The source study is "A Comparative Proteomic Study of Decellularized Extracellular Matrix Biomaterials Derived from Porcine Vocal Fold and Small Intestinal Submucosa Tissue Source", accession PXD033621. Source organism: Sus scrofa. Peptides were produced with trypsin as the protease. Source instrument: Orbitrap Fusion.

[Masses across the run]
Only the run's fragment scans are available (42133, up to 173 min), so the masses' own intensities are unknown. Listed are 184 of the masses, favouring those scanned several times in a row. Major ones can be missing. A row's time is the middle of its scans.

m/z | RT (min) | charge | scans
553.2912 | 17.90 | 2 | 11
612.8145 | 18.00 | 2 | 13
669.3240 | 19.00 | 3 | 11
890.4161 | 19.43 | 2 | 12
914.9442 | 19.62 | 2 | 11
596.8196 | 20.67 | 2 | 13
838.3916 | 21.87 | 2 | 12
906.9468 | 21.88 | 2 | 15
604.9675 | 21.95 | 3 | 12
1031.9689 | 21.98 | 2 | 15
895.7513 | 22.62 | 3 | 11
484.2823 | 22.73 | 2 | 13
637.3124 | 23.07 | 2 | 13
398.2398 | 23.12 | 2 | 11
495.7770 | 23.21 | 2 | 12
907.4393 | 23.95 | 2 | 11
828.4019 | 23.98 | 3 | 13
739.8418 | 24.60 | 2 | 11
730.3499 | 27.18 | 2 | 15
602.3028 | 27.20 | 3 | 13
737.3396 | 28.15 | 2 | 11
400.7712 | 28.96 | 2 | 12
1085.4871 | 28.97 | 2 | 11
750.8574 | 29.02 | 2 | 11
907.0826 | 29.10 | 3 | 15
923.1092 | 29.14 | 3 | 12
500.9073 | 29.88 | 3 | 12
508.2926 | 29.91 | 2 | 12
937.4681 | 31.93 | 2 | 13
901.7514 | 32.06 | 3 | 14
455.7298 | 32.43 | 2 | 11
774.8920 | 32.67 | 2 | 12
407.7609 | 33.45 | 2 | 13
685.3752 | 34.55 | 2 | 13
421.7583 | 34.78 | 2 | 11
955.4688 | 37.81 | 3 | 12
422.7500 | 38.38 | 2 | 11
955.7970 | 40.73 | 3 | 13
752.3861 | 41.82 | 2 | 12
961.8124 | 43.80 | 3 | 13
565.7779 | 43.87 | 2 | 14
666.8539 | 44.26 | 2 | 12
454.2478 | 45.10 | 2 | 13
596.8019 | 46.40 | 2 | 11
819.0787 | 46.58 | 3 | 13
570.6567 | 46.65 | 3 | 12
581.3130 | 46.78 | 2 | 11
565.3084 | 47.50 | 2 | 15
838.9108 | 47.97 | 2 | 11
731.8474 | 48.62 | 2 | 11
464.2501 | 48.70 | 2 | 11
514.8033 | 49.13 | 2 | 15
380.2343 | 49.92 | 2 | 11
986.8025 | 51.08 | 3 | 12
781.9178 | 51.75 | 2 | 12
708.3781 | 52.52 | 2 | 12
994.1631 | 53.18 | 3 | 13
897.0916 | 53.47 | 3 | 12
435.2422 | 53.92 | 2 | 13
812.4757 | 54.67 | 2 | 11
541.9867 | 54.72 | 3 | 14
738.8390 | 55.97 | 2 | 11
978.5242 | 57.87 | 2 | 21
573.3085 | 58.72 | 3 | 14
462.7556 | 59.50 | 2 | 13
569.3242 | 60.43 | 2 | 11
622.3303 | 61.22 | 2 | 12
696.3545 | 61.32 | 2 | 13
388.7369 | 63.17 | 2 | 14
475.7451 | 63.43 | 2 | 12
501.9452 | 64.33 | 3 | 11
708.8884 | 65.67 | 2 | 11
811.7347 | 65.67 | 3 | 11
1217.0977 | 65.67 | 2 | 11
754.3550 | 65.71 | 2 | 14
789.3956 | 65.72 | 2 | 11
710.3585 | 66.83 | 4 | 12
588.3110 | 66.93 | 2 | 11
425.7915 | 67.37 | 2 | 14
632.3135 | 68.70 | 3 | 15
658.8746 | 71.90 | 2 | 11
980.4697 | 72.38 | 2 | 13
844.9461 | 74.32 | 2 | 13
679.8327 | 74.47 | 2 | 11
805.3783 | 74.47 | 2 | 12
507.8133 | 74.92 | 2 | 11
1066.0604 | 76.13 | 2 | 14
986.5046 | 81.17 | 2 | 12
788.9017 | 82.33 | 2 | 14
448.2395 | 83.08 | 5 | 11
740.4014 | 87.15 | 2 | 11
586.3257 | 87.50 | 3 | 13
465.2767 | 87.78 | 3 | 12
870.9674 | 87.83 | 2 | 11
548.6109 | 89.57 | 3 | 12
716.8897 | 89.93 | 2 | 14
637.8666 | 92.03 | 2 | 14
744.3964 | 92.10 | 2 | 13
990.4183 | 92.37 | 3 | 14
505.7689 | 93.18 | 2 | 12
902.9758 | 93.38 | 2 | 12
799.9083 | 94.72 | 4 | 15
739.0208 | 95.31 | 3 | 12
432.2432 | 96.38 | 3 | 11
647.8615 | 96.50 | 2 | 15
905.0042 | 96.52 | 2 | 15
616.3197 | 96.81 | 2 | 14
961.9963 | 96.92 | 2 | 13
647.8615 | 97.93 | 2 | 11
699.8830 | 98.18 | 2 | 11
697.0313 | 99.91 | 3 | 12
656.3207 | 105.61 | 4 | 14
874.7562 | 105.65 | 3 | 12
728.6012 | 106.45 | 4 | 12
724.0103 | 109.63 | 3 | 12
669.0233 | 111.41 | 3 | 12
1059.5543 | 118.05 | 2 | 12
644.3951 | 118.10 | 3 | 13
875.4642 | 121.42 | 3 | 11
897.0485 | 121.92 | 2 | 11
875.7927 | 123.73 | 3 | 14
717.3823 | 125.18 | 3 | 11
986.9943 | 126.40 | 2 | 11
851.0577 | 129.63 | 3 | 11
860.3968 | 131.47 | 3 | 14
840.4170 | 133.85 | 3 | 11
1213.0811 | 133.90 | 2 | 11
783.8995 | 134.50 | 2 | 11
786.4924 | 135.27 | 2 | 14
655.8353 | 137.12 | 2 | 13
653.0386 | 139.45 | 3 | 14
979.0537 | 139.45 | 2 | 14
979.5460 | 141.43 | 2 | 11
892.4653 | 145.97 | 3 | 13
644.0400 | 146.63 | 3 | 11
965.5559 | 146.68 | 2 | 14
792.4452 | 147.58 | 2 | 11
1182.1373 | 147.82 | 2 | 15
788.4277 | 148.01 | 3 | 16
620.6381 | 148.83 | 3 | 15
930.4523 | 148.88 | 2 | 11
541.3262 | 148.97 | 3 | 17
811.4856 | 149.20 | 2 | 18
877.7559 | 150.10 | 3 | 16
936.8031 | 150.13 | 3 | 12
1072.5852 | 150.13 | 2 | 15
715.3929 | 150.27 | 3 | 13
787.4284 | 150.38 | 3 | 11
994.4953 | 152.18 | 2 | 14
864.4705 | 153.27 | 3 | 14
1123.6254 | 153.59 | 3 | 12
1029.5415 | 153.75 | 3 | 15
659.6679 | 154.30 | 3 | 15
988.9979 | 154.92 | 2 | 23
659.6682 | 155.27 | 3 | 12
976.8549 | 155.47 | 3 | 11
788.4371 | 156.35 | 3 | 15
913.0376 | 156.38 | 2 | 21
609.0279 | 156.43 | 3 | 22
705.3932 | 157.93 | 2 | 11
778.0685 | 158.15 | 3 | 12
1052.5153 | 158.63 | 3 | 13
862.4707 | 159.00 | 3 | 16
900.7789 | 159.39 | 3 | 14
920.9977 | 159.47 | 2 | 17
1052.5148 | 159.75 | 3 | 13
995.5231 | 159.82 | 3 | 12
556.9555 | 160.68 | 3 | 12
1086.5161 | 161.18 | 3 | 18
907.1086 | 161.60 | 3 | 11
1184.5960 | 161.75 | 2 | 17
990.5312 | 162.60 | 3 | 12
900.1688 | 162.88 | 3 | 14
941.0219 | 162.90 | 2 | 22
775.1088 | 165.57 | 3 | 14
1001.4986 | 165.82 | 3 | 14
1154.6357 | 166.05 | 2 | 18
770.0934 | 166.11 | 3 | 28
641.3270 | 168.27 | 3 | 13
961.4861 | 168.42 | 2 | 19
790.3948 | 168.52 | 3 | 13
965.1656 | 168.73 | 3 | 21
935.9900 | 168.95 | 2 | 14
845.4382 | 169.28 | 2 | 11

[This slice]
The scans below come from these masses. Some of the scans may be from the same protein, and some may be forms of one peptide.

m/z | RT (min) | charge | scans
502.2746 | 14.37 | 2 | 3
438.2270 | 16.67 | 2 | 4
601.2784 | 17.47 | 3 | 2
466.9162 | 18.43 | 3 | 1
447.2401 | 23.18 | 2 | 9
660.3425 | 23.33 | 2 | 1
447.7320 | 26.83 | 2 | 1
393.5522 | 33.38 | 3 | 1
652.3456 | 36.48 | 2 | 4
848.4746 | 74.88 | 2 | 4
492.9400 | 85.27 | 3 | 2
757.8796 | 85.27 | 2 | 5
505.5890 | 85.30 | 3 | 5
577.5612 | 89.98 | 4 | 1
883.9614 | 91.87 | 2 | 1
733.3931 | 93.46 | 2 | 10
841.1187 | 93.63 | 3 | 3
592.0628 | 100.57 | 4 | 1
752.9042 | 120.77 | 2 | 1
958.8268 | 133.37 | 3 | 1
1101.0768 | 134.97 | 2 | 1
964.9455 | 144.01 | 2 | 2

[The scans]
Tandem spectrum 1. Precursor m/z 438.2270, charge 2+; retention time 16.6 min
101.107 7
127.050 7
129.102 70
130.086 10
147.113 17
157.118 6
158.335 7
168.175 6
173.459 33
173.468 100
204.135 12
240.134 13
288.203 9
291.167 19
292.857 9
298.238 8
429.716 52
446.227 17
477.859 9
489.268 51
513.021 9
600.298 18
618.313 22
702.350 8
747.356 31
Possible peptides: {"KEEPTSGK": "secure"}
Protein: Myosin-1 (MYH1, Q9TV61) (or a close relative)
What each peak is: {"a1": 101.11, "y1-18": 129.10, "y1-17": 130.09, "y1": 147.11, "y2": 204.14, "b2-18": 240.13, "y3": 291.17, "prec-17^2": 429.72, "y5": 489.27, "y6-18": 600.30, "y6": 618.31, "y7": 747.36}

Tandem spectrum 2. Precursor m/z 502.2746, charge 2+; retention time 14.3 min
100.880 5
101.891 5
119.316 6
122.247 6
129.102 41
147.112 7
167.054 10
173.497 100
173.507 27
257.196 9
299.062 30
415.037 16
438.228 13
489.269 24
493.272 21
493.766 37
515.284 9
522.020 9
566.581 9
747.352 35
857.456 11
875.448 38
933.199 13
Against scan 1, this peptide measures about 128.10 Da heavier. Shared peaks include scan 1's y1, y5 and y7.
Possible peptides: {"KKEEPTSGK": "secure"}
Protein: Myosin-1 (MYH1, Q9TV61) (or a close relative)
What each peak is: {"y1-18": 129.10, "y1": 147.11, "b2": 257.20, "y8^2": 438.23, "y5": 489.27, "prec-18^2": 493.27, "prec-17^2": 493.77, "b4": 515.28, "y7": 747.35, "y8": 875.45}

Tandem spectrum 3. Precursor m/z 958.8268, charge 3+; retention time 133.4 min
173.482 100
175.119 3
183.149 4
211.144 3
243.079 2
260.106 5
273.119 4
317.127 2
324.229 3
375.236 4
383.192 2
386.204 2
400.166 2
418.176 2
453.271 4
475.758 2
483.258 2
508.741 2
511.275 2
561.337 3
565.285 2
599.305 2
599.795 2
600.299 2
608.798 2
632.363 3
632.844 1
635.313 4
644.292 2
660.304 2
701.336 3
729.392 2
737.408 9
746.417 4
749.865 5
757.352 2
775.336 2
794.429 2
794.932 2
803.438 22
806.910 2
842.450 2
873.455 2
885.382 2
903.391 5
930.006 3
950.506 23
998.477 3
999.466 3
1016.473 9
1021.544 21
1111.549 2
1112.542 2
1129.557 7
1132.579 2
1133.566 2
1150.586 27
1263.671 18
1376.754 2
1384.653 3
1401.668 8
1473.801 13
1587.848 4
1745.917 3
Possible peptides: {"MQGTLEDQIISANPLLEAFGNAK[+58.0055]TVR": "favoured"}
Protein: Myosin-1 (MYH1, Q9TV61) (or a close relative), if the peptide is right
What each peak is: {"y1": 175.12, "int. PL-28": 183.15, "int. PL": 211.14, "b2-17": 243.08, "b2": 260.11, "int. SAN": 273.12, "b3": 317.13, "int. PLL": 324.23, "y3": 375.24, "int. ISAN": 386.20, "b4-18": 400.17, "b4": 418.18, "int. PLLE": 453.27, "y8^2": 475.76, "y9^2": 511.28, "y4": 561.34, "b6": 660.30, "y6-17": 729.39, "y13^2": 737.41, "y6": 746.42, "b7": 775.34, "y14^2": 794.43, "y14^2 iso1": 794.93, "y7": 803.44, "y16^2": 873.46, "b8-18": 885.38, "b8": 903.39, "y17^2": 930.01, "y8": 950.51, "b9": 1016.47, "y9": 1021.54, "b10-18": 1111.55, "b10": 1129.56, "y10-18": 1132.58, "y10-17": 1133.57, "y10": 1150.59, "y11": 1263.67, "y12": 1376.75, "b13-17": 1384.65, "b13": 1401.67, "y13": 1473.80, "y14": 1587.85, "y16": 1745.92}

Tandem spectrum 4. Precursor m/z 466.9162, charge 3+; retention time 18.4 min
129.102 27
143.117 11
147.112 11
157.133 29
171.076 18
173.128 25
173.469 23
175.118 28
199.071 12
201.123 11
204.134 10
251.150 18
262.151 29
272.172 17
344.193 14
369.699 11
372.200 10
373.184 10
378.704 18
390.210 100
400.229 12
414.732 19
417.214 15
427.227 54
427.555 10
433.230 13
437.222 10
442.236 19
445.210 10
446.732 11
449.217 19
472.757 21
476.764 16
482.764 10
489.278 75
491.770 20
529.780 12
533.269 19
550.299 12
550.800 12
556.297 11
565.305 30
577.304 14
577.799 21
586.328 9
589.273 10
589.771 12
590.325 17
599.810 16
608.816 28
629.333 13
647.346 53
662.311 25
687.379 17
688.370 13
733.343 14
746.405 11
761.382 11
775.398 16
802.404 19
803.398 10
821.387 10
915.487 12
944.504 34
Possible peptides: {"INQQLDTK[+58.0055]QPR": "uncertain"}
Protein: Myosin-1 (MYH1, Q9TV61) (or a close relative), if the peptide is right
What each peak is: {"y1": 175.12, "y2": 272.17, "y5^2": 344.19, "y3": 400.23, "y9-18^2": 577.30, "y9-17^2": 577.80, "y4": 586.33, "y5": 687.38, "y6": 802.40, "y7": 915.49}

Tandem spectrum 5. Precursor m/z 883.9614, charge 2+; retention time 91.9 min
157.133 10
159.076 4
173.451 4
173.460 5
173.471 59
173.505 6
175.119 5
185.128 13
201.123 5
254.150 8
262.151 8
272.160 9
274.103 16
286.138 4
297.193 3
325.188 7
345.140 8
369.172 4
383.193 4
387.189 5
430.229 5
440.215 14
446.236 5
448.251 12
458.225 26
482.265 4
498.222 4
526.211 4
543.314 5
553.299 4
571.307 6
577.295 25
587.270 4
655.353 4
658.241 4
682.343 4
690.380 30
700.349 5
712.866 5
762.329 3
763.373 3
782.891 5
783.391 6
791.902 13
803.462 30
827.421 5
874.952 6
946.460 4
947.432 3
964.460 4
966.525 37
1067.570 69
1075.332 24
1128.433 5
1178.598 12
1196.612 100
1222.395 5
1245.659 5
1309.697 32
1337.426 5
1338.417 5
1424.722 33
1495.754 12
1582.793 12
Possible peptides: {"LASADIETYLLEK[+58.0055]SR": "favoured"}
Protein: Myosin-1 (MYH1, Q9TV61) (or a close relative), if the peptide is right
What each peak is: {"a2": 157.13, "int. AS": 159.08, "y1": 175.12, "b2": 185.13, "b3-18": 254.15, "y2": 262.15, "b3": 272.16, "int. SAD": 274.10, "b4-18": 325.19, "int. ASAD": 345.14, "int. SADI": 387.19, "a5": 430.23, "b5-18": 440.22, "y3": 448.25, "b5": 458.23, "a6": 543.31, "b6-18": 553.30, "b6": 571.31, "y4": 577.30, "y10^2": 655.35, "b7-18": 682.34, "y5": 690.38, "b7": 700.35, "y11^2": 712.87, "y13-18^2": 782.89, "b8-18": 783.39, "y13^2": 791.90, "y6": 803.46, "y14^2": 827.42, "prec-18^2": 874.95, "b9": 964.46, "y7": 966.53, "y8": 1067.57, "y9-18": 1178.60, "y9": 1196.61, "y10": 1309.70, "y11": 1424.72, "y12": 1495.75, "y13": 1582.79}

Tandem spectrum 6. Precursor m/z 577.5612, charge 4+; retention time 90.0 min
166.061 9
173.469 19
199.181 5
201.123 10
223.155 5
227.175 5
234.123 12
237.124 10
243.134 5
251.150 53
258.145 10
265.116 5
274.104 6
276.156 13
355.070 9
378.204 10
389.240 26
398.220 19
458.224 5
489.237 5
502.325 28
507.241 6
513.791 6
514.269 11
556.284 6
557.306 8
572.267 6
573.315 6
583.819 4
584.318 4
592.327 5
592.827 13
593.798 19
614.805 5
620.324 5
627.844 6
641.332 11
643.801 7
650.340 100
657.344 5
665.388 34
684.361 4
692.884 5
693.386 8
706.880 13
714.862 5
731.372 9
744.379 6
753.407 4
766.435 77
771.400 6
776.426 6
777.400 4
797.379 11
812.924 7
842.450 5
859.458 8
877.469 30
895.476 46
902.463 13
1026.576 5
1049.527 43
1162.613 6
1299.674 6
Possible peptides: {"IHFGTTGKLASADIETYLLEK": "secure"}
Protein: Myosin-1 (MYH1, Q9TV61) (or a close relative)
What each peak is: {"int. LL-28": 199.18, "a2": 223.16, "int. LL": 227.18, "int. TY-28": 237.12, "int. IE": 243.13, "b2": 251.15, "y2-18": 258.15, "int. TY": 265.12, "int. SAD": 274.10, "y2": 276.16, "int. TYL": 378.20, "y3": 389.24, "b3": 398.22, "y4": 502.33, "b10^2": 513.79, "b5": 556.28, "b11^2": 557.31, "b12-18^2": 583.82, "b12-17^2": 584.32, "b12^2": 592.83, "y11^2": 641.33, "b13^2": 650.34, "y5": 665.39, "b14^2": 706.88, "y6": 766.44, "b15^2": 771.40, "b16-18^2": 812.92, "b8": 842.45, "y7-18": 877.47, "y7": 895.48, "b10": 1026.58, "b13": 1299.67}

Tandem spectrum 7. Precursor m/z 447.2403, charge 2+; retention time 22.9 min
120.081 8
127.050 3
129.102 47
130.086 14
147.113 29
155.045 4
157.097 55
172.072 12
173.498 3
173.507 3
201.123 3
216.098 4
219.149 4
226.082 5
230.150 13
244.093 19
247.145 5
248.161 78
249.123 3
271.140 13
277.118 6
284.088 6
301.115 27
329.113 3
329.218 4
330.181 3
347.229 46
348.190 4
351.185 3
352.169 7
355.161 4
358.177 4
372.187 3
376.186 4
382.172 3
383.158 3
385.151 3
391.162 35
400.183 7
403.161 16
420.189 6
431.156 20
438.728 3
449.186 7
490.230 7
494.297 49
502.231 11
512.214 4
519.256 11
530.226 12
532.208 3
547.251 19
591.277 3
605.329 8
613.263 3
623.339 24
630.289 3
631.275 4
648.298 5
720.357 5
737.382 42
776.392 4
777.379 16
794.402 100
Possible peptides: {"VGNEFVTK": "secure"}
Protein: Myosin-1 (MYH1, Q9TV61) (or a close relative)
What each peak is: {"immonium F": 120.08, "a2": 129.10, "y1-17": 130.09, "y1": 147.11, "b2": 157.10, "int. GN": 172.07, "int. VT": 201.12, "int. NE-28": 216.10, "int. FV-28": 219.15, "int. NE-18": 226.08, "y2-18": 230.15, "int. NE": 244.09, "int. FV": 247.15, "y2": 248.16, "int. EF-28": 249.12, "b3": 271.14, "int. EF": 277.12, "int. GNE": 301.12, "y3-18": 329.22, "int. FVT-18": 330.18, "y3": 347.23, "int. FVT": 348.19, "int. EFV-18": 358.18, "a4": 372.19, "int. EFV": 376.19, "b4-18": 382.17, "b4-17": 383.16, "int. NEF": 391.16, "b4": 400.18, "prec-17^2": 438.73, "int. NEFV": 490.23, "y4": 494.30, "a5": 519.26, "b5-17": 530.23, "b5": 547.25, "y5-18": 605.33, "y5": 623.34, "y6-17": 720.36, "y6": 737.38, "y7-18": 776.39, "y7-17": 777.38, "y7": 794.40}

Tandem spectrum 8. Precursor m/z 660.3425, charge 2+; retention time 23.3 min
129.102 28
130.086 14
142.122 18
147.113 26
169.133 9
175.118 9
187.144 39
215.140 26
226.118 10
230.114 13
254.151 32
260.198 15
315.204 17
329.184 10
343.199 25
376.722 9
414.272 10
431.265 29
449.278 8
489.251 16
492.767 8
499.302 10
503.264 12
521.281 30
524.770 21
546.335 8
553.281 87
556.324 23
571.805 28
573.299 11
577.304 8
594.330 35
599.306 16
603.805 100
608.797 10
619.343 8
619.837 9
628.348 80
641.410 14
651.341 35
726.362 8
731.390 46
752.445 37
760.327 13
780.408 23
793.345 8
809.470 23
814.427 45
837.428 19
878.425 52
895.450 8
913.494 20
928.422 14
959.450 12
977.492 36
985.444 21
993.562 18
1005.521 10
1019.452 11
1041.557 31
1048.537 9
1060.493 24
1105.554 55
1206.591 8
Possible peptides: {"LTGAVM[+15.9949]HYGNLK": "secure"}
Protein: Myosin-1 (MYH1, Q9TV61) (or a close relative)
What each peak is: {"y1-18": 129.10, "y1-17": 130.09, "y1": 147.11, "a2": 187.14, "b2": 215.14, "int. TGA": 230.11, "b3-18": 254.15, "y2": 260.20, "a4": 315.20, "int. TGAV": 329.18, "b4": 343.20, "y4": 431.27, "y8^2": 489.25, "y9-64^2": 492.77, "y10-64^2": 521.28, "y9^2": 524.77, "y10^2": 553.28, "y11-64^2": 571.81, "y5-17": 577.30, "y5": 594.33, "y11^2": 603.81, "prec-64^2": 628.35, "prec-18^2": 651.34, "b7": 726.36, "y6": 731.39, "y7-64": 814.43, "y7": 878.43, "y8-64": 913.49, "y8": 977.49, "y10-64": 1041.56, "y9": 1048.54, "b10": 1060.49, "y10": 1105.55, "y11": 1206.59}

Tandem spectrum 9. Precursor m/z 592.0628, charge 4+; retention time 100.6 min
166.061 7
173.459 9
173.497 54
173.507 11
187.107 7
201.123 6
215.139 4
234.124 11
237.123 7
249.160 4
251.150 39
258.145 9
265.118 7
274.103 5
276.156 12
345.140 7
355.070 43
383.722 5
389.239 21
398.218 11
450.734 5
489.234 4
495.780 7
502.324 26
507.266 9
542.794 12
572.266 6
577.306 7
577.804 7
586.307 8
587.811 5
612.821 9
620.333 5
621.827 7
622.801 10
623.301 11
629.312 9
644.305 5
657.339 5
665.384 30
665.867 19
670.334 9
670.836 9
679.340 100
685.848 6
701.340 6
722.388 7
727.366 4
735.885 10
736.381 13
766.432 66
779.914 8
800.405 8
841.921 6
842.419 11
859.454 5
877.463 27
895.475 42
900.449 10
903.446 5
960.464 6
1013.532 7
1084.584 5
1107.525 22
Against scan 6, this peptide measures about 58.01 Da heavier. Recurring here: scan 6's b2, b3, y2, y3, y4, y5, y6 and y7. Moved by the same mass, divided by the ion's charge: that scan's b8 to 900.45, b10 to 1084.58, b10^2 to 542.79, b11^2 to 586.31, b12^2 to 621.83.
Possible peptides: {"IHFGTTGK[+58.0055]LASADIETYLLEK": "favoured"}
Protein: Myosin-1 (MYH1, Q9TV61) (or a close relative), if the peptide is right
What each peak is: {"int. TY-28": 237.12, "b2": 251.15, "y2-18": 258.15, "int. TY": 265.12, "int. SAD": 274.10, "y2": 276.16, "int. ASAD": 345.14, "y6^2": 383.72, "y3": 389.24, "b3": 398.22, "b8^2": 450.73, "y8-18^2": 495.78, "y4": 502.32, "b9^2": 507.27, "b10^2": 542.79, "b11-18^2": 577.31, "b11-17^2": 577.80, "b11^2": 586.31, "prec-17^4": 587.81, "b12-18^2": 612.82, "b12^2": 621.83, "b6": 657.34, "y5": 665.38, "b13-18^2": 670.33, "b13-17^2": 670.84, "b13^2": 679.34, "b14-17^2": 727.37, "b14^2": 735.89, "b14^2 iso1": 736.38, "y6": 766.43, "b15^2": 800.41, "b16-18^2": 841.92, "b16-17^2": 842.42, "y7-18": 877.46, "y7": 895.48, "b8": 900.45, "b9": 1013.53, "b10": 1084.58}

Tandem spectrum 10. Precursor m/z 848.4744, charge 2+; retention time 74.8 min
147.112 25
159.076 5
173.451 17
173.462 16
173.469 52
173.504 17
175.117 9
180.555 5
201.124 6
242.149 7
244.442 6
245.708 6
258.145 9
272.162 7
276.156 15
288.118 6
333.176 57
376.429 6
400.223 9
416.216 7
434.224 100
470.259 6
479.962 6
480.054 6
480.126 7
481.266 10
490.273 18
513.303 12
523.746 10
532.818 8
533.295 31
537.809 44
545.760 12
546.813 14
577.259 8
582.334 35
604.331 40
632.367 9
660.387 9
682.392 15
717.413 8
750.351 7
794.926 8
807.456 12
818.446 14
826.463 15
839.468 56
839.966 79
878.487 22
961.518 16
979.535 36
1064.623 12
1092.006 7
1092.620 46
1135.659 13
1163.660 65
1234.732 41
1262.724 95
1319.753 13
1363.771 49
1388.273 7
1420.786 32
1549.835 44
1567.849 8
Possible peptides: {"RVIQYFATIAVTGEK": "secure"}
Protein: Myosin-1 (MYH1, Q9TV61) (or a close relative)
What each peak is: {"y1": 147.11, "int. TG": 159.08, "int. VT": 201.12, "int. IQ": 242.15, "y2-18": 258.15, "int. AVT": 272.16, "y2": 276.16, "int. TGE": 288.12, "y3": 333.18, "y4-18": 416.22, "y4": 434.22, "b8-18^2": 481.27, "b8^2": 490.27, "y5": 533.30, "b9-18^2": 537.81, "b9^2": 546.81, "b10^2": 582.33, "y6": 604.33, "b5": 660.39, "b12^2": 682.39, "y7": 717.41, "b6": 807.46, "prec-18^2": 839.47, "prec-17^2": 839.97, "b7": 878.49, "b8-18": 961.52, "b8": 979.54, "a9": 1064.62, "b9": 1092.62, "a10": 1135.66, "b10": 1163.66, "a11": 1234.73, "b11": 1262.72, "b12": 1363.77, "b13": 1420.79, "b14": 1549.84}

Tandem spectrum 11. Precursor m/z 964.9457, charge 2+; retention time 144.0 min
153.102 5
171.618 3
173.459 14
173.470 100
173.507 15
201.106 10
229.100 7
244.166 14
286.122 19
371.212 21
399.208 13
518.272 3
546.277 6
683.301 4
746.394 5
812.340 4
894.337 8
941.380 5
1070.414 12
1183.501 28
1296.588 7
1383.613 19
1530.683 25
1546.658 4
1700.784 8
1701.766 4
Possible peptides: {"PMGIFSILEEEC[+58.0055]MFPK": "secure"}
Protein: Myosin-1 (MYH1, Q9TV61) (or a close relative)
What each peak is: {"a2": 201.11, "b2": 229.10, "y2": 244.17, "b3": 286.12, "a4": 371.21, "b4": 399.21, "b5": 546.28, "y5": 683.30, "b7": 746.39, "y6": 812.34, "y7": 941.38, "y8": 1070.41, "y9": 1183.50, "y10": 1296.59, "y11": 1383.61, "y12": 1530.68, "y14": 1700.78}

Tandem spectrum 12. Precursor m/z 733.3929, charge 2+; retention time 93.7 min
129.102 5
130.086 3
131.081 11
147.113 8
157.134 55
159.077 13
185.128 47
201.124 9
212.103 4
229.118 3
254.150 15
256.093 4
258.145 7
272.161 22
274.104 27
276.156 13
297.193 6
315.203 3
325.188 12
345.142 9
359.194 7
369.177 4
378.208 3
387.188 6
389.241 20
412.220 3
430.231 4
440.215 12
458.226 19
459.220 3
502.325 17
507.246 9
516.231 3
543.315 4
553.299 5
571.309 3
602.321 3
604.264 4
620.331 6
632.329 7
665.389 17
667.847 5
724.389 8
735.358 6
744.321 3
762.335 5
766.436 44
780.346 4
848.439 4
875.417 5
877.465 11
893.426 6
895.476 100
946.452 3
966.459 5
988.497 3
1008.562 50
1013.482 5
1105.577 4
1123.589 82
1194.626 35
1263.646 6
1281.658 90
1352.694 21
Compared with scan 6, this peptide measures about 841.44 Da lighter. Shared peaks include that scan's y2, y3, y4, y5, y6 and y7. Moved by the same mass: scan 6's b10 to 185.13 (b2 here), b13 to 458.23 (b5 here).
Possible peptides: {"LASADIETYLLEK": "secure"}
Protein: Myosin-1 (MYH1, Q9TV61) (or a close relative)
What each peak is: {"y1-18": 129.10, "y1-17": 130.09, "int. AS-28": 131.08, "y1": 147.11, "a2": 157.13, "int. AS": 159.08, "b2": 185.13, "int. DI-28": 201.12, "int. DI": 229.12, "b3-18": 254.15, "int. SAD-18": 256.09, "y2-18": 258.15, "b3": 272.16, "int. SAD": 274.10, "y2": 276.16, "b4-18": 325.19, "int. ASAD": 345.14, "int. SADI": 387.19, "y3": 389.24, "a5": 430.23, "b5-18": 440.22, "b5": 458.23, "y4": 502.33, "int. IETY": 507.25, "a6": 543.32, "b6-18": 553.30, "b6": 571.31, "y11-18^2": 632.33, "y5": 665.39, "y12-18^2": 667.85, "prec-18^2": 724.39, "y6": 766.44, "y7-18": 877.47, "y7": 895.48, "b9-18": 946.45, "y8": 1008.56, "y9-18": 1105.58, "y9": 1123.59, "y10": 1194.63, "y11-18": 1263.65, "y11": 1281.66, "y12": 1352.69}

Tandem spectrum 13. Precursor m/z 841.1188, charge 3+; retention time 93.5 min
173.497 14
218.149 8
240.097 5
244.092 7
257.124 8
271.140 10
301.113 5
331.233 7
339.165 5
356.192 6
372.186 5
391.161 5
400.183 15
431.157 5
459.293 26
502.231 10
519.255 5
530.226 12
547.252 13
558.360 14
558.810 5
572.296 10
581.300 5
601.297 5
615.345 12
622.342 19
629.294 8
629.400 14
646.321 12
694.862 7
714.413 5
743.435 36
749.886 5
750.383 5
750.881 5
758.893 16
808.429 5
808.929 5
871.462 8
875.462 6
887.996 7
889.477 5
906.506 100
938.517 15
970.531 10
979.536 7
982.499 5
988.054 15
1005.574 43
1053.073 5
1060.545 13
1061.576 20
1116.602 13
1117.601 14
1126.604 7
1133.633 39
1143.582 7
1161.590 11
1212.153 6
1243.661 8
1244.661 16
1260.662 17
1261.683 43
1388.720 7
Relative to scan 7, this peptide measures about 1627.87 Da heavier. Shared peaks include scan 7's b3, b4 and b5.
Possible peptides: {"VGNEFVTKGQTVQQVYNAVGALAK": "secure"}
Protein: Myosin-1 (MYH1, Q9TV61) (or a close relative)
What each peak is: {"y2": 218.15, "int. NE": 244.09, "int. QQ": 257.12, "b3": 271.14, "int. GNE": 301.11, "y3": 331.23, "int. VQQ": 356.19, "a4": 372.19, "int. NEF": 391.16, "b4": 400.18, "y5": 459.29, "a5": 519.26, "b5-17": 530.23, "b5": 547.25, "y6": 558.36, "y11-17^2": 558.81, "b11-18^2": 572.30, "b11^2": 581.30, "b6-17": 629.29, "y7": 629.40, "b6": 646.32, "b13^2": 694.86, "y8": 743.44, "b14-18^2": 749.89, "b14-17^2": 750.38, "b14-17^2 iso1": 750.88, "b14^2": 758.89, "b15^2": 808.43, "b15^2 iso1": 808.93, "b8": 875.46, "y17^2": 888.00, "y9-17": 889.48, "y9": 906.51, "y18^2": 938.52, "y19-17^2": 979.54, "b18^2": 982.50, "y19^2": 988.05, "y10": 1005.57, "y20-17^2": 1053.07, "b10": 1060.55, "y11-17": 1116.60, "y21-17^2": 1117.60, "y11": 1133.63, "b11-18": 1143.58, "b11": 1161.59, "y12-17": 1244.66, "b12": 1260.66, "y12": 1261.68, "b13": 1388.72}

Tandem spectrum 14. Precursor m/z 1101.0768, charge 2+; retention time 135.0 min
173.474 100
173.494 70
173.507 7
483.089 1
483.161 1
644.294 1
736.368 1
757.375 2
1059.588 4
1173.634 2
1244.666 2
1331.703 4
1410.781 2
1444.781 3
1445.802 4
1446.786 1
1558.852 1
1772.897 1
Possible peptides: {"GTLEDQIISANPLLEAFGNAK": "probable"}
Protein: Myosin-1 (MYH1, Q9TV61) (or a close relative)
What each peak is: {"b6": 644.29, "y7": 736.37, "b7": 757.38, "y10": 1059.59, "y11": 1173.63, "y12": 1244.67, "y13": 1331.70, "y14": 1444.78}

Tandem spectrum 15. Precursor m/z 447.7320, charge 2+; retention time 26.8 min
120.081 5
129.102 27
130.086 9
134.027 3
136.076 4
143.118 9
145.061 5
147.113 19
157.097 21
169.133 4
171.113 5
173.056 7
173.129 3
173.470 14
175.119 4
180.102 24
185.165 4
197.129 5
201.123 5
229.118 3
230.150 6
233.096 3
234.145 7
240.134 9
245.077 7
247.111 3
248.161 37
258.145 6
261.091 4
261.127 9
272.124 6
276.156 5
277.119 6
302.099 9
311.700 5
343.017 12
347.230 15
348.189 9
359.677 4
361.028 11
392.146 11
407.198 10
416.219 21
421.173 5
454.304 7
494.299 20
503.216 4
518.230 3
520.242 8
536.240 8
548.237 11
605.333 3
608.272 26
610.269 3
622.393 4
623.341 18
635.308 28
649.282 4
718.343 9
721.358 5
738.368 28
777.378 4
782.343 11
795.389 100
Compared with scan 7, this peptide measures about 0.98 Da heavier. The peaks in common include scan 7's b2, y1, y2, y3, y4 and y5. Moved by the same mass: that scan's b3 to 272.12, b5 to 548.24, y6 to 738.37, y7 to 795.39.
Possible peptides: {"VGN[+0.9840]EFVTK": "secure"}
Protein: Myosin-1 (MYH1, Q9TV61) (or a close relative)
What each peak is: {"immonium F": 120.08, "a2": 129.10, "y1-17": 130.09, "int. GN[+0.9840]-28": 145.06, "y1": 147.11, "b2": 157.10, "int. GN[+0.9840]": 173.06, "int. VT-28": 173.13, "int. VT": 201.12, "y2-18": 230.15, "int. N[+0.9840]E": 245.08, "y2": 248.16, "b3": 272.12, "int. EF": 277.12, "int. GN[+0.9840]E": 302.10, "y3": 347.23, "int. N[+0.9840]EF": 392.15, "y4": 494.30, "a5": 520.24, "b5": 548.24, "y5-18": 605.33, "y5": 623.34, "y6": 738.37, "y7-18": 777.38, "y7": 795.39}

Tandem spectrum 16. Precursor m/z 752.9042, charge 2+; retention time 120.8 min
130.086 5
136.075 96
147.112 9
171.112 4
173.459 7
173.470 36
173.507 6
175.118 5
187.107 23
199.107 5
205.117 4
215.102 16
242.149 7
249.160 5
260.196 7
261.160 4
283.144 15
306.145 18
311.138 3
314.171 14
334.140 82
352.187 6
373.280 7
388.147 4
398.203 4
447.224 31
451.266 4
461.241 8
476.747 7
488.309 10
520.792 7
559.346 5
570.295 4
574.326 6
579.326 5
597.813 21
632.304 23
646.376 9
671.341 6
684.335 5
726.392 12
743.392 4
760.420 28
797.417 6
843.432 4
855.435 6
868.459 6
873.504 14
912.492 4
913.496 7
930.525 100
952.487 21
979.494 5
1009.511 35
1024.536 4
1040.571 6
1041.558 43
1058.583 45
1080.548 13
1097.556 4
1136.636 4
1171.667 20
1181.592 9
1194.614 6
Possible peptides: {"[+27.9949]-AAYLQGLNSADLLK": "probable"}
Protein: Myosin-1 (MYH1, Q9TV61) (or a close relative)
What each peak is: {"y1-17": 130.09, "immonium Y": 136.08, "y1": 147.11, "int. GL": 171.11, "int. LQ": 242.15, "y2": 260.20, "a3": 306.15, "b3": 334.14, "y3": 373.28, "int. NSAD": 388.15, "b4": 447.22, "y4": 488.31, "y10-18^2": 520.79, "y5": 559.35, "b6": 632.30, "y6": 646.38, "y7-17": 743.39, "y7": 760.42, "y8": 873.50, "y9-17": 913.50, "y9": 930.53, "y10-18": 1040.57, "y10-17": 1041.56, "y10": 1058.58, "y11": 1171.67}

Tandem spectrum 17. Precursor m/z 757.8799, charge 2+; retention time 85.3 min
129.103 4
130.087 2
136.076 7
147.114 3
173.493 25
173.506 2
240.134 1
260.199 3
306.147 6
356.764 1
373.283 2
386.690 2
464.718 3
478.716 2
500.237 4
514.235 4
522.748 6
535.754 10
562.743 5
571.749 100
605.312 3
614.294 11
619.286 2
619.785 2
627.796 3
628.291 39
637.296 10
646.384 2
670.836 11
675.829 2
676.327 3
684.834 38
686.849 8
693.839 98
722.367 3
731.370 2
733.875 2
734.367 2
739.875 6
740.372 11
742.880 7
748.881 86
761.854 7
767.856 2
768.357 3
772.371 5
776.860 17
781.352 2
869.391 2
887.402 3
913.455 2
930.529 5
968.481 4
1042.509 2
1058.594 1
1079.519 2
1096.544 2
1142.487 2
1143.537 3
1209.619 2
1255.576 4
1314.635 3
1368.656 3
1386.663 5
Possible peptides: no peptide assigned

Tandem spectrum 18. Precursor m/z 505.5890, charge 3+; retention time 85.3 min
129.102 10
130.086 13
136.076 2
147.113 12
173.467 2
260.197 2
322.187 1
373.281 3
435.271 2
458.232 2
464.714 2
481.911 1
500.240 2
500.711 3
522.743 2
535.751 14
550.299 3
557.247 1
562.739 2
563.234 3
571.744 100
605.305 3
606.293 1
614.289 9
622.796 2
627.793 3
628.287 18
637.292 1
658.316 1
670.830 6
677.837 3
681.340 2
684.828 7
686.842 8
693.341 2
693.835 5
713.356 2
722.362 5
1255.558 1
Possible peptides: {"AAYLQGLNSADLLK with a calcium ion in place of two protons (+37.947 Da) (unlocalised)": "uncertain"}
Protein: Myosin-1 (MYH1, Q9TV61) (or a close relative), if the peptide is right
What each peak is: {"y1-18": 129.10, "y1-17": 130.09, "immonium Y": 136.08, "y1": 147.11, "y2": 260.20, "y3": 373.28, "y12^3": 458.23, "y13^3": 481.91, "y11^2": 605.31, "y12-18^2": 677.84, "y12^2": 686.84, "y13-18^2": 713.36, "y13^2": 722.36, "b12": 1255.56}

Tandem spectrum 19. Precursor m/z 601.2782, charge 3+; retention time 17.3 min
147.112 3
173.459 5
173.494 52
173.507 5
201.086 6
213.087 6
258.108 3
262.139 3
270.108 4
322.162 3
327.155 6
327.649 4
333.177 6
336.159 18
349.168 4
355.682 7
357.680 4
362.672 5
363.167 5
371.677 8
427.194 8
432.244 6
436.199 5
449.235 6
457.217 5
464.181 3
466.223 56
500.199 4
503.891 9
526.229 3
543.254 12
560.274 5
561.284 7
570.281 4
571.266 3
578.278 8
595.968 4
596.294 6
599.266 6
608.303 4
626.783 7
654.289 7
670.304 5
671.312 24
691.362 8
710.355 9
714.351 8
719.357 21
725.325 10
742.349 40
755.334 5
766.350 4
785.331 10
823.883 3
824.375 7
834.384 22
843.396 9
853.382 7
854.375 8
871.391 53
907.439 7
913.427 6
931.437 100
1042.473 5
Possible peptides: {"QREEQAEPDGTEVADK": "secure"}
Protein: Myosin-1 (MYH1, Q9TV61) (or a close relative)
What each peak is: {"y1": 147.11, "int. AE": 201.09, "int. PD": 213.09, "int. EQ": 258.11, "y2": 262.14, "int. PDG": 270.11, "b5-18^2": 327.16, "b5-17^2": 327.65, "y3": 333.18, "b5^2": 336.16, "b6-18^2": 362.67, "b6-17^2": 363.17, "b6^2": 371.68, "b7-18^2": 427.19, "y4": 432.24, "b7^2": 436.20, "y9-18^2": 457.22, "y9^2": 466.22, "int. PDGTE": 500.20, "b4-17": 526.23, "b4": 543.25, "y5": 561.28, "int. PDGTEV": 599.27, "b5-17": 654.29, "b5": 671.31, "a6": 714.35, "y7": 719.36, "b6-17": 725.33, "b6": 742.35, "y8": 834.38, "a7": 843.40, "b7-18": 853.38, "b7": 871.39, "y9-18": 913.43, "y9": 931.44, "y10-18": 1042.47}

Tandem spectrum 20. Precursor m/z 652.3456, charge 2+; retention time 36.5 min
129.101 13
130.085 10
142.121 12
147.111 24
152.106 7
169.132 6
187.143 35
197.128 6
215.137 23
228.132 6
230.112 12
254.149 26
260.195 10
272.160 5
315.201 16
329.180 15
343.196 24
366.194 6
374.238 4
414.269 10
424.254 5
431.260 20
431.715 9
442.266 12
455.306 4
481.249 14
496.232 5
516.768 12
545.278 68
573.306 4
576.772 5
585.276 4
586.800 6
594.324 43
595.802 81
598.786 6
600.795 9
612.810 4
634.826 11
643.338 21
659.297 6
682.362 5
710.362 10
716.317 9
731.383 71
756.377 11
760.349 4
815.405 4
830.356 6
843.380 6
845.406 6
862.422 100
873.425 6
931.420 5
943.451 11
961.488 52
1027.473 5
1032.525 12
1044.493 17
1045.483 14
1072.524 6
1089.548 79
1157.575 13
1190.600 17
Against scan 8, the neutral mass is about 15.99 Da lighter. The peaks in common include scan 8's b2, b4, y1, y2, y4, y5 and y6. Shifted by that mass, divided by the ion's charge: scan 8's b7 to 710.36, b10 to 1044.49, y7 to 862.42, y8 to 961.49, y8^2 to 481.25.
Possible peptides: {"LTGAVMHYGNLK": "secure"}
Protein: Myosin-1 (MYH1, Q9TV61) (or a close relative)
What each peak is: {"y1-18": 129.10, "y1-17": 130.09, "y1": 147.11, "a2": 187.14, "b2-18": 197.13, "b2": 215.14, "int. NL": 228.13, "int. TGA": 230.11, "b3-18": 254.15, "y2": 260.20, "b3": 272.16, "a4": 315.20, "int. TGAV": 329.18, "b4": 343.20, "y6^2": 366.19, "y3": 374.24, "a5": 414.27, "b5-18": 424.25, "y4": 431.26, "y7^2": 431.72, "b5": 442.27, "y8^2": 481.25, "y9^2": 516.77, "y10^2": 545.28, "b6": 573.31, "y11-18^2": 586.80, "y5": 594.32, "y11^2": 595.80, "prec-18^2": 643.34, "b7": 710.36, "y6": 731.38, "y7": 862.42, "b8": 873.43, "y8": 961.49, "b10-17": 1027.47, "y9": 1032.53, "b10": 1044.49, "y10-17": 1072.52, "y10": 1089.55, "b11": 1157.58, "y11": 1190.60}

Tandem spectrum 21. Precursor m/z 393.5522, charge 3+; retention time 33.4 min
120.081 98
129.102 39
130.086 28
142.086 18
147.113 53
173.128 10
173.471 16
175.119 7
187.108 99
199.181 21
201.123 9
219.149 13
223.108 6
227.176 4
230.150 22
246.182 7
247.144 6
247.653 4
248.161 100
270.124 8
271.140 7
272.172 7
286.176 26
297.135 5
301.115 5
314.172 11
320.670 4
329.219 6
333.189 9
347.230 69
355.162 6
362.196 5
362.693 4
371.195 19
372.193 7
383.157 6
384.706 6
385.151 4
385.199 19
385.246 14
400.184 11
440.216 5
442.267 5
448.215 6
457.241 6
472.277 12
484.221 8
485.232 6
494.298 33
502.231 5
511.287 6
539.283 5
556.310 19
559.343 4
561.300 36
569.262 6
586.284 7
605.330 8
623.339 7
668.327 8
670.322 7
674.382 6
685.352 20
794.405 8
Compared with scan 7, the neutral mass is about 285.17 Da heavier. Shared peaks include that scan's y1, y2, y3, y4, y5 and y7. Moved by the same mass: that scan's b2 to 442.27 (b4 here), b3 to 556.31 (b5 here), b4 to 685.35 (b6 here).
Possible peptides: {"VK[+58.0055]VGNEFVTK": "favoured"}
Protein: Myosin-1 (MYH1, Q9TV61) (or a close relative), if the peptide is right
What each peak is: {"immonium F": 120.08, "y1-18": 129.10, "y1-17": 130.09, "y1": 147.11, "int. VT-28": 173.13, "int. VT": 201.12, "int. FV-28": 219.15, "y2-18": 230.15, "int. FV": 247.14, "y4^2": 247.65, "y2": 248.16, "int. VGN": 271.14, "b2": 286.18, "int. GNE": 301.12, "y3-18": 329.22, "y3": 347.23, "b3": 385.25, "int. VGNE": 400.18, "b4": 442.27, "b8-18^2": 457.24, "y4": 494.30, "b5-17": 539.28, "b5": 556.31, "y5-18": 605.33, "y5": 623.34, "b6-17": 668.33, "b6": 685.35, "y7": 794.41}

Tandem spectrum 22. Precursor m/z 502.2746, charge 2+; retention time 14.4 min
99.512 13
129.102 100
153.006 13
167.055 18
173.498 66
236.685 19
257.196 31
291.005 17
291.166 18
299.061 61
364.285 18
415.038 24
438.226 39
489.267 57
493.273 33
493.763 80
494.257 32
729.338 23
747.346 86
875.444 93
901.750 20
Same precursor as scan 2 and at about the same time. Recurring here: scan 2's b2, y5, y7, y8 and y8^2.
Possible peptides: {"KKEEPTSGK": "secure"}
Protein: Myosin-1 (MYH1, Q9TV61) (or a close relative)
What each peak is: {"y1-18": 129.10, "b2": 257.20, "y3": 291.17, "y8^2": 438.23, "y5": 489.27, "prec-18^2": 493.27, "prec-17^2": 493.76, "y7-18": 729.34, "y7": 747.35, "y8": 875.44}

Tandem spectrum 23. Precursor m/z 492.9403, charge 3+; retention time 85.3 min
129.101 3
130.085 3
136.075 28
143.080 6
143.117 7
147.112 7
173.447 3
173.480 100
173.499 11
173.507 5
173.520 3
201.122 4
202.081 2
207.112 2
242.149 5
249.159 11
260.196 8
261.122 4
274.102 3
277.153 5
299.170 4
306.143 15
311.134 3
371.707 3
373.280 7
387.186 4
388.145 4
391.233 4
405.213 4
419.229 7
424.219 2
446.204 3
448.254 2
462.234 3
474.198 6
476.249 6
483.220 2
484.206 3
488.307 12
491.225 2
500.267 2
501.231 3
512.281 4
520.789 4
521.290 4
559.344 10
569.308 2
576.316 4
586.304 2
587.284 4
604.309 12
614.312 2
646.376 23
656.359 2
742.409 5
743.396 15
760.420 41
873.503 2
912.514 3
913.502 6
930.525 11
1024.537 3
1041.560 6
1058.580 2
Relative to scan 16, this peptide measures about 27.99 Da lighter. The peaks in common include that scan's y3, y4, y5, y6, y7, y8, y9 and y10. Shifted by that mass: that scan's b3 to 306.14, b4 to 419.23, b6 to 604.31.
Possible peptides: {"AAYLQGLNSADLLK": "secure"}
Protein: Myosin-1 (MYH1, Q9TV61) (or a close relative)
What each peak is: {"y1-18": 129.10, "y1-17": 130.09, "immonium Y": 136.08, "b2": 143.08, "y1": 147.11, "int. NS": 202.08, "int. LQ": 242.15, "int. YL-28": 249.16, "y2": 260.20, "int. SAD": 274.10, "int. YL": 277.15, "int. LQG": 299.17, "b3": 306.14, "y7-18^2": 371.71, "y3": 373.28, "int. SADL": 387.19, "int. NSAD": 388.15, "a4": 391.23, "int. YLQ": 405.21, "b4": 419.23, "int. YLQG": 462.23, "int. AYLQ": 476.25, "y4": 488.31, "y10-18^2": 520.79, "y10-18^2 iso1": 521.29, "y5": 559.34, "a6": 576.32, "b6-17": 587.28, "b6": 604.31, "y6": 646.38, "y7-18": 742.41, "y7-17": 743.40, "y7": 760.42, "y8": 873.50, "y9-18": 912.51, "y9-17": 913.50, "y9": 930.53, "y10-17": 1041.56, "y10": 1058.58}

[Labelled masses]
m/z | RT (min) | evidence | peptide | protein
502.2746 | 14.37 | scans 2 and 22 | KKEEPTSGK | MYH1 (or a close relative)
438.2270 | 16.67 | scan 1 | KEEPTSGK | MYH1 (or a close relative)
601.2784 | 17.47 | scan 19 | QREEQAEPDGTEVADK | MYH1 (or a close relative)
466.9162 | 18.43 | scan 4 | INQQLDTK[+58.0055]QPR (only a guess) | MYH1 (or a close relative), if the peptide is right
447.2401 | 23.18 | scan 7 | VGNEFVTK | MYH1 (or a close relative)
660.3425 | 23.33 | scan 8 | LTGAVM[+15.9949]HYGNLK | MYH1 (or a close relative)
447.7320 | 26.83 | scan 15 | VGN[+0.9840]EFVTK | MYH1 (or a close relative)
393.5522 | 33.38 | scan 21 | VK[+58.0055]VGNEFVTK (uncertain) | MYH1 (or a close relative), if the peptide is right
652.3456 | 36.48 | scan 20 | LTGAVMHYGNLK | MYH1 (or a close relative)
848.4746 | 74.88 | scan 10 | RVIQYFATIAVTGEK | MYH1 (or a close relative)
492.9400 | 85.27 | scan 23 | AAYLQGLNSADLLK | MYH1 (or a close relative)
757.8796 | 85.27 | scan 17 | unlabelled | -
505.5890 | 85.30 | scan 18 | AAYLQGLNSADLLK + a calcium ion in place of two protons (+37.947 Da) (site open) (only a guess) | MYH1 (or a close relative), if the peptide is right
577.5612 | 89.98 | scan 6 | IHFGTTGKLASADIETYLLEK | MYH1 (or a close relative)
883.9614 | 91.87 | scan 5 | LASADIETYLLEK[+58.0055]SR (uncertain) | MYH1 (or a close relative), if the peptide is right
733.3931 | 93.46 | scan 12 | LASADIETYLLEK | MYH1 (or a close relative)
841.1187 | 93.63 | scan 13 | VGNEFVTKGQTVQQVYNAVGALAK | MYH1 (or a close relative)
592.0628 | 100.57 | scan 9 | IHFGTTGK[+58.0055]LASADIETYLLEK (uncertain) | MYH1 (or a close relative), if the peptide is right
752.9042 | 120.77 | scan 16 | [+27.9949]-AAYLQGLNSADLLK | MYH1 (or a close relative)
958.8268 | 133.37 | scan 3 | MQGTLEDQIISANPLLEAFGNAK[+58.0055]TVR (uncertain) | MYH1 (or a close relative), if the peptide is right
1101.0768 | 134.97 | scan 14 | GTLEDQIISANPLLEAFGNAK | MYH1 (or a close relative)
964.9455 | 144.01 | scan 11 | PMGIFSILEEEC[+58.0055]MFPK | MYH1 (or a close relative)

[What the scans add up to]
- Scans 1, 2, 6, 7, 8, 10, 11, 12, 13, 14, 15, 16, 19, 20, 22 and 23: 12 peptides of Myosin-1 (MYH1, Q9TV61). These scans cover residues 191-214, 217-237, 253-273, 355-366, 371-400, 409-432 and 530-545 of its 1939 residues. Each could also come from a close relative. Scans 3, 4, 5, 9, 18 and 21 may belong here too.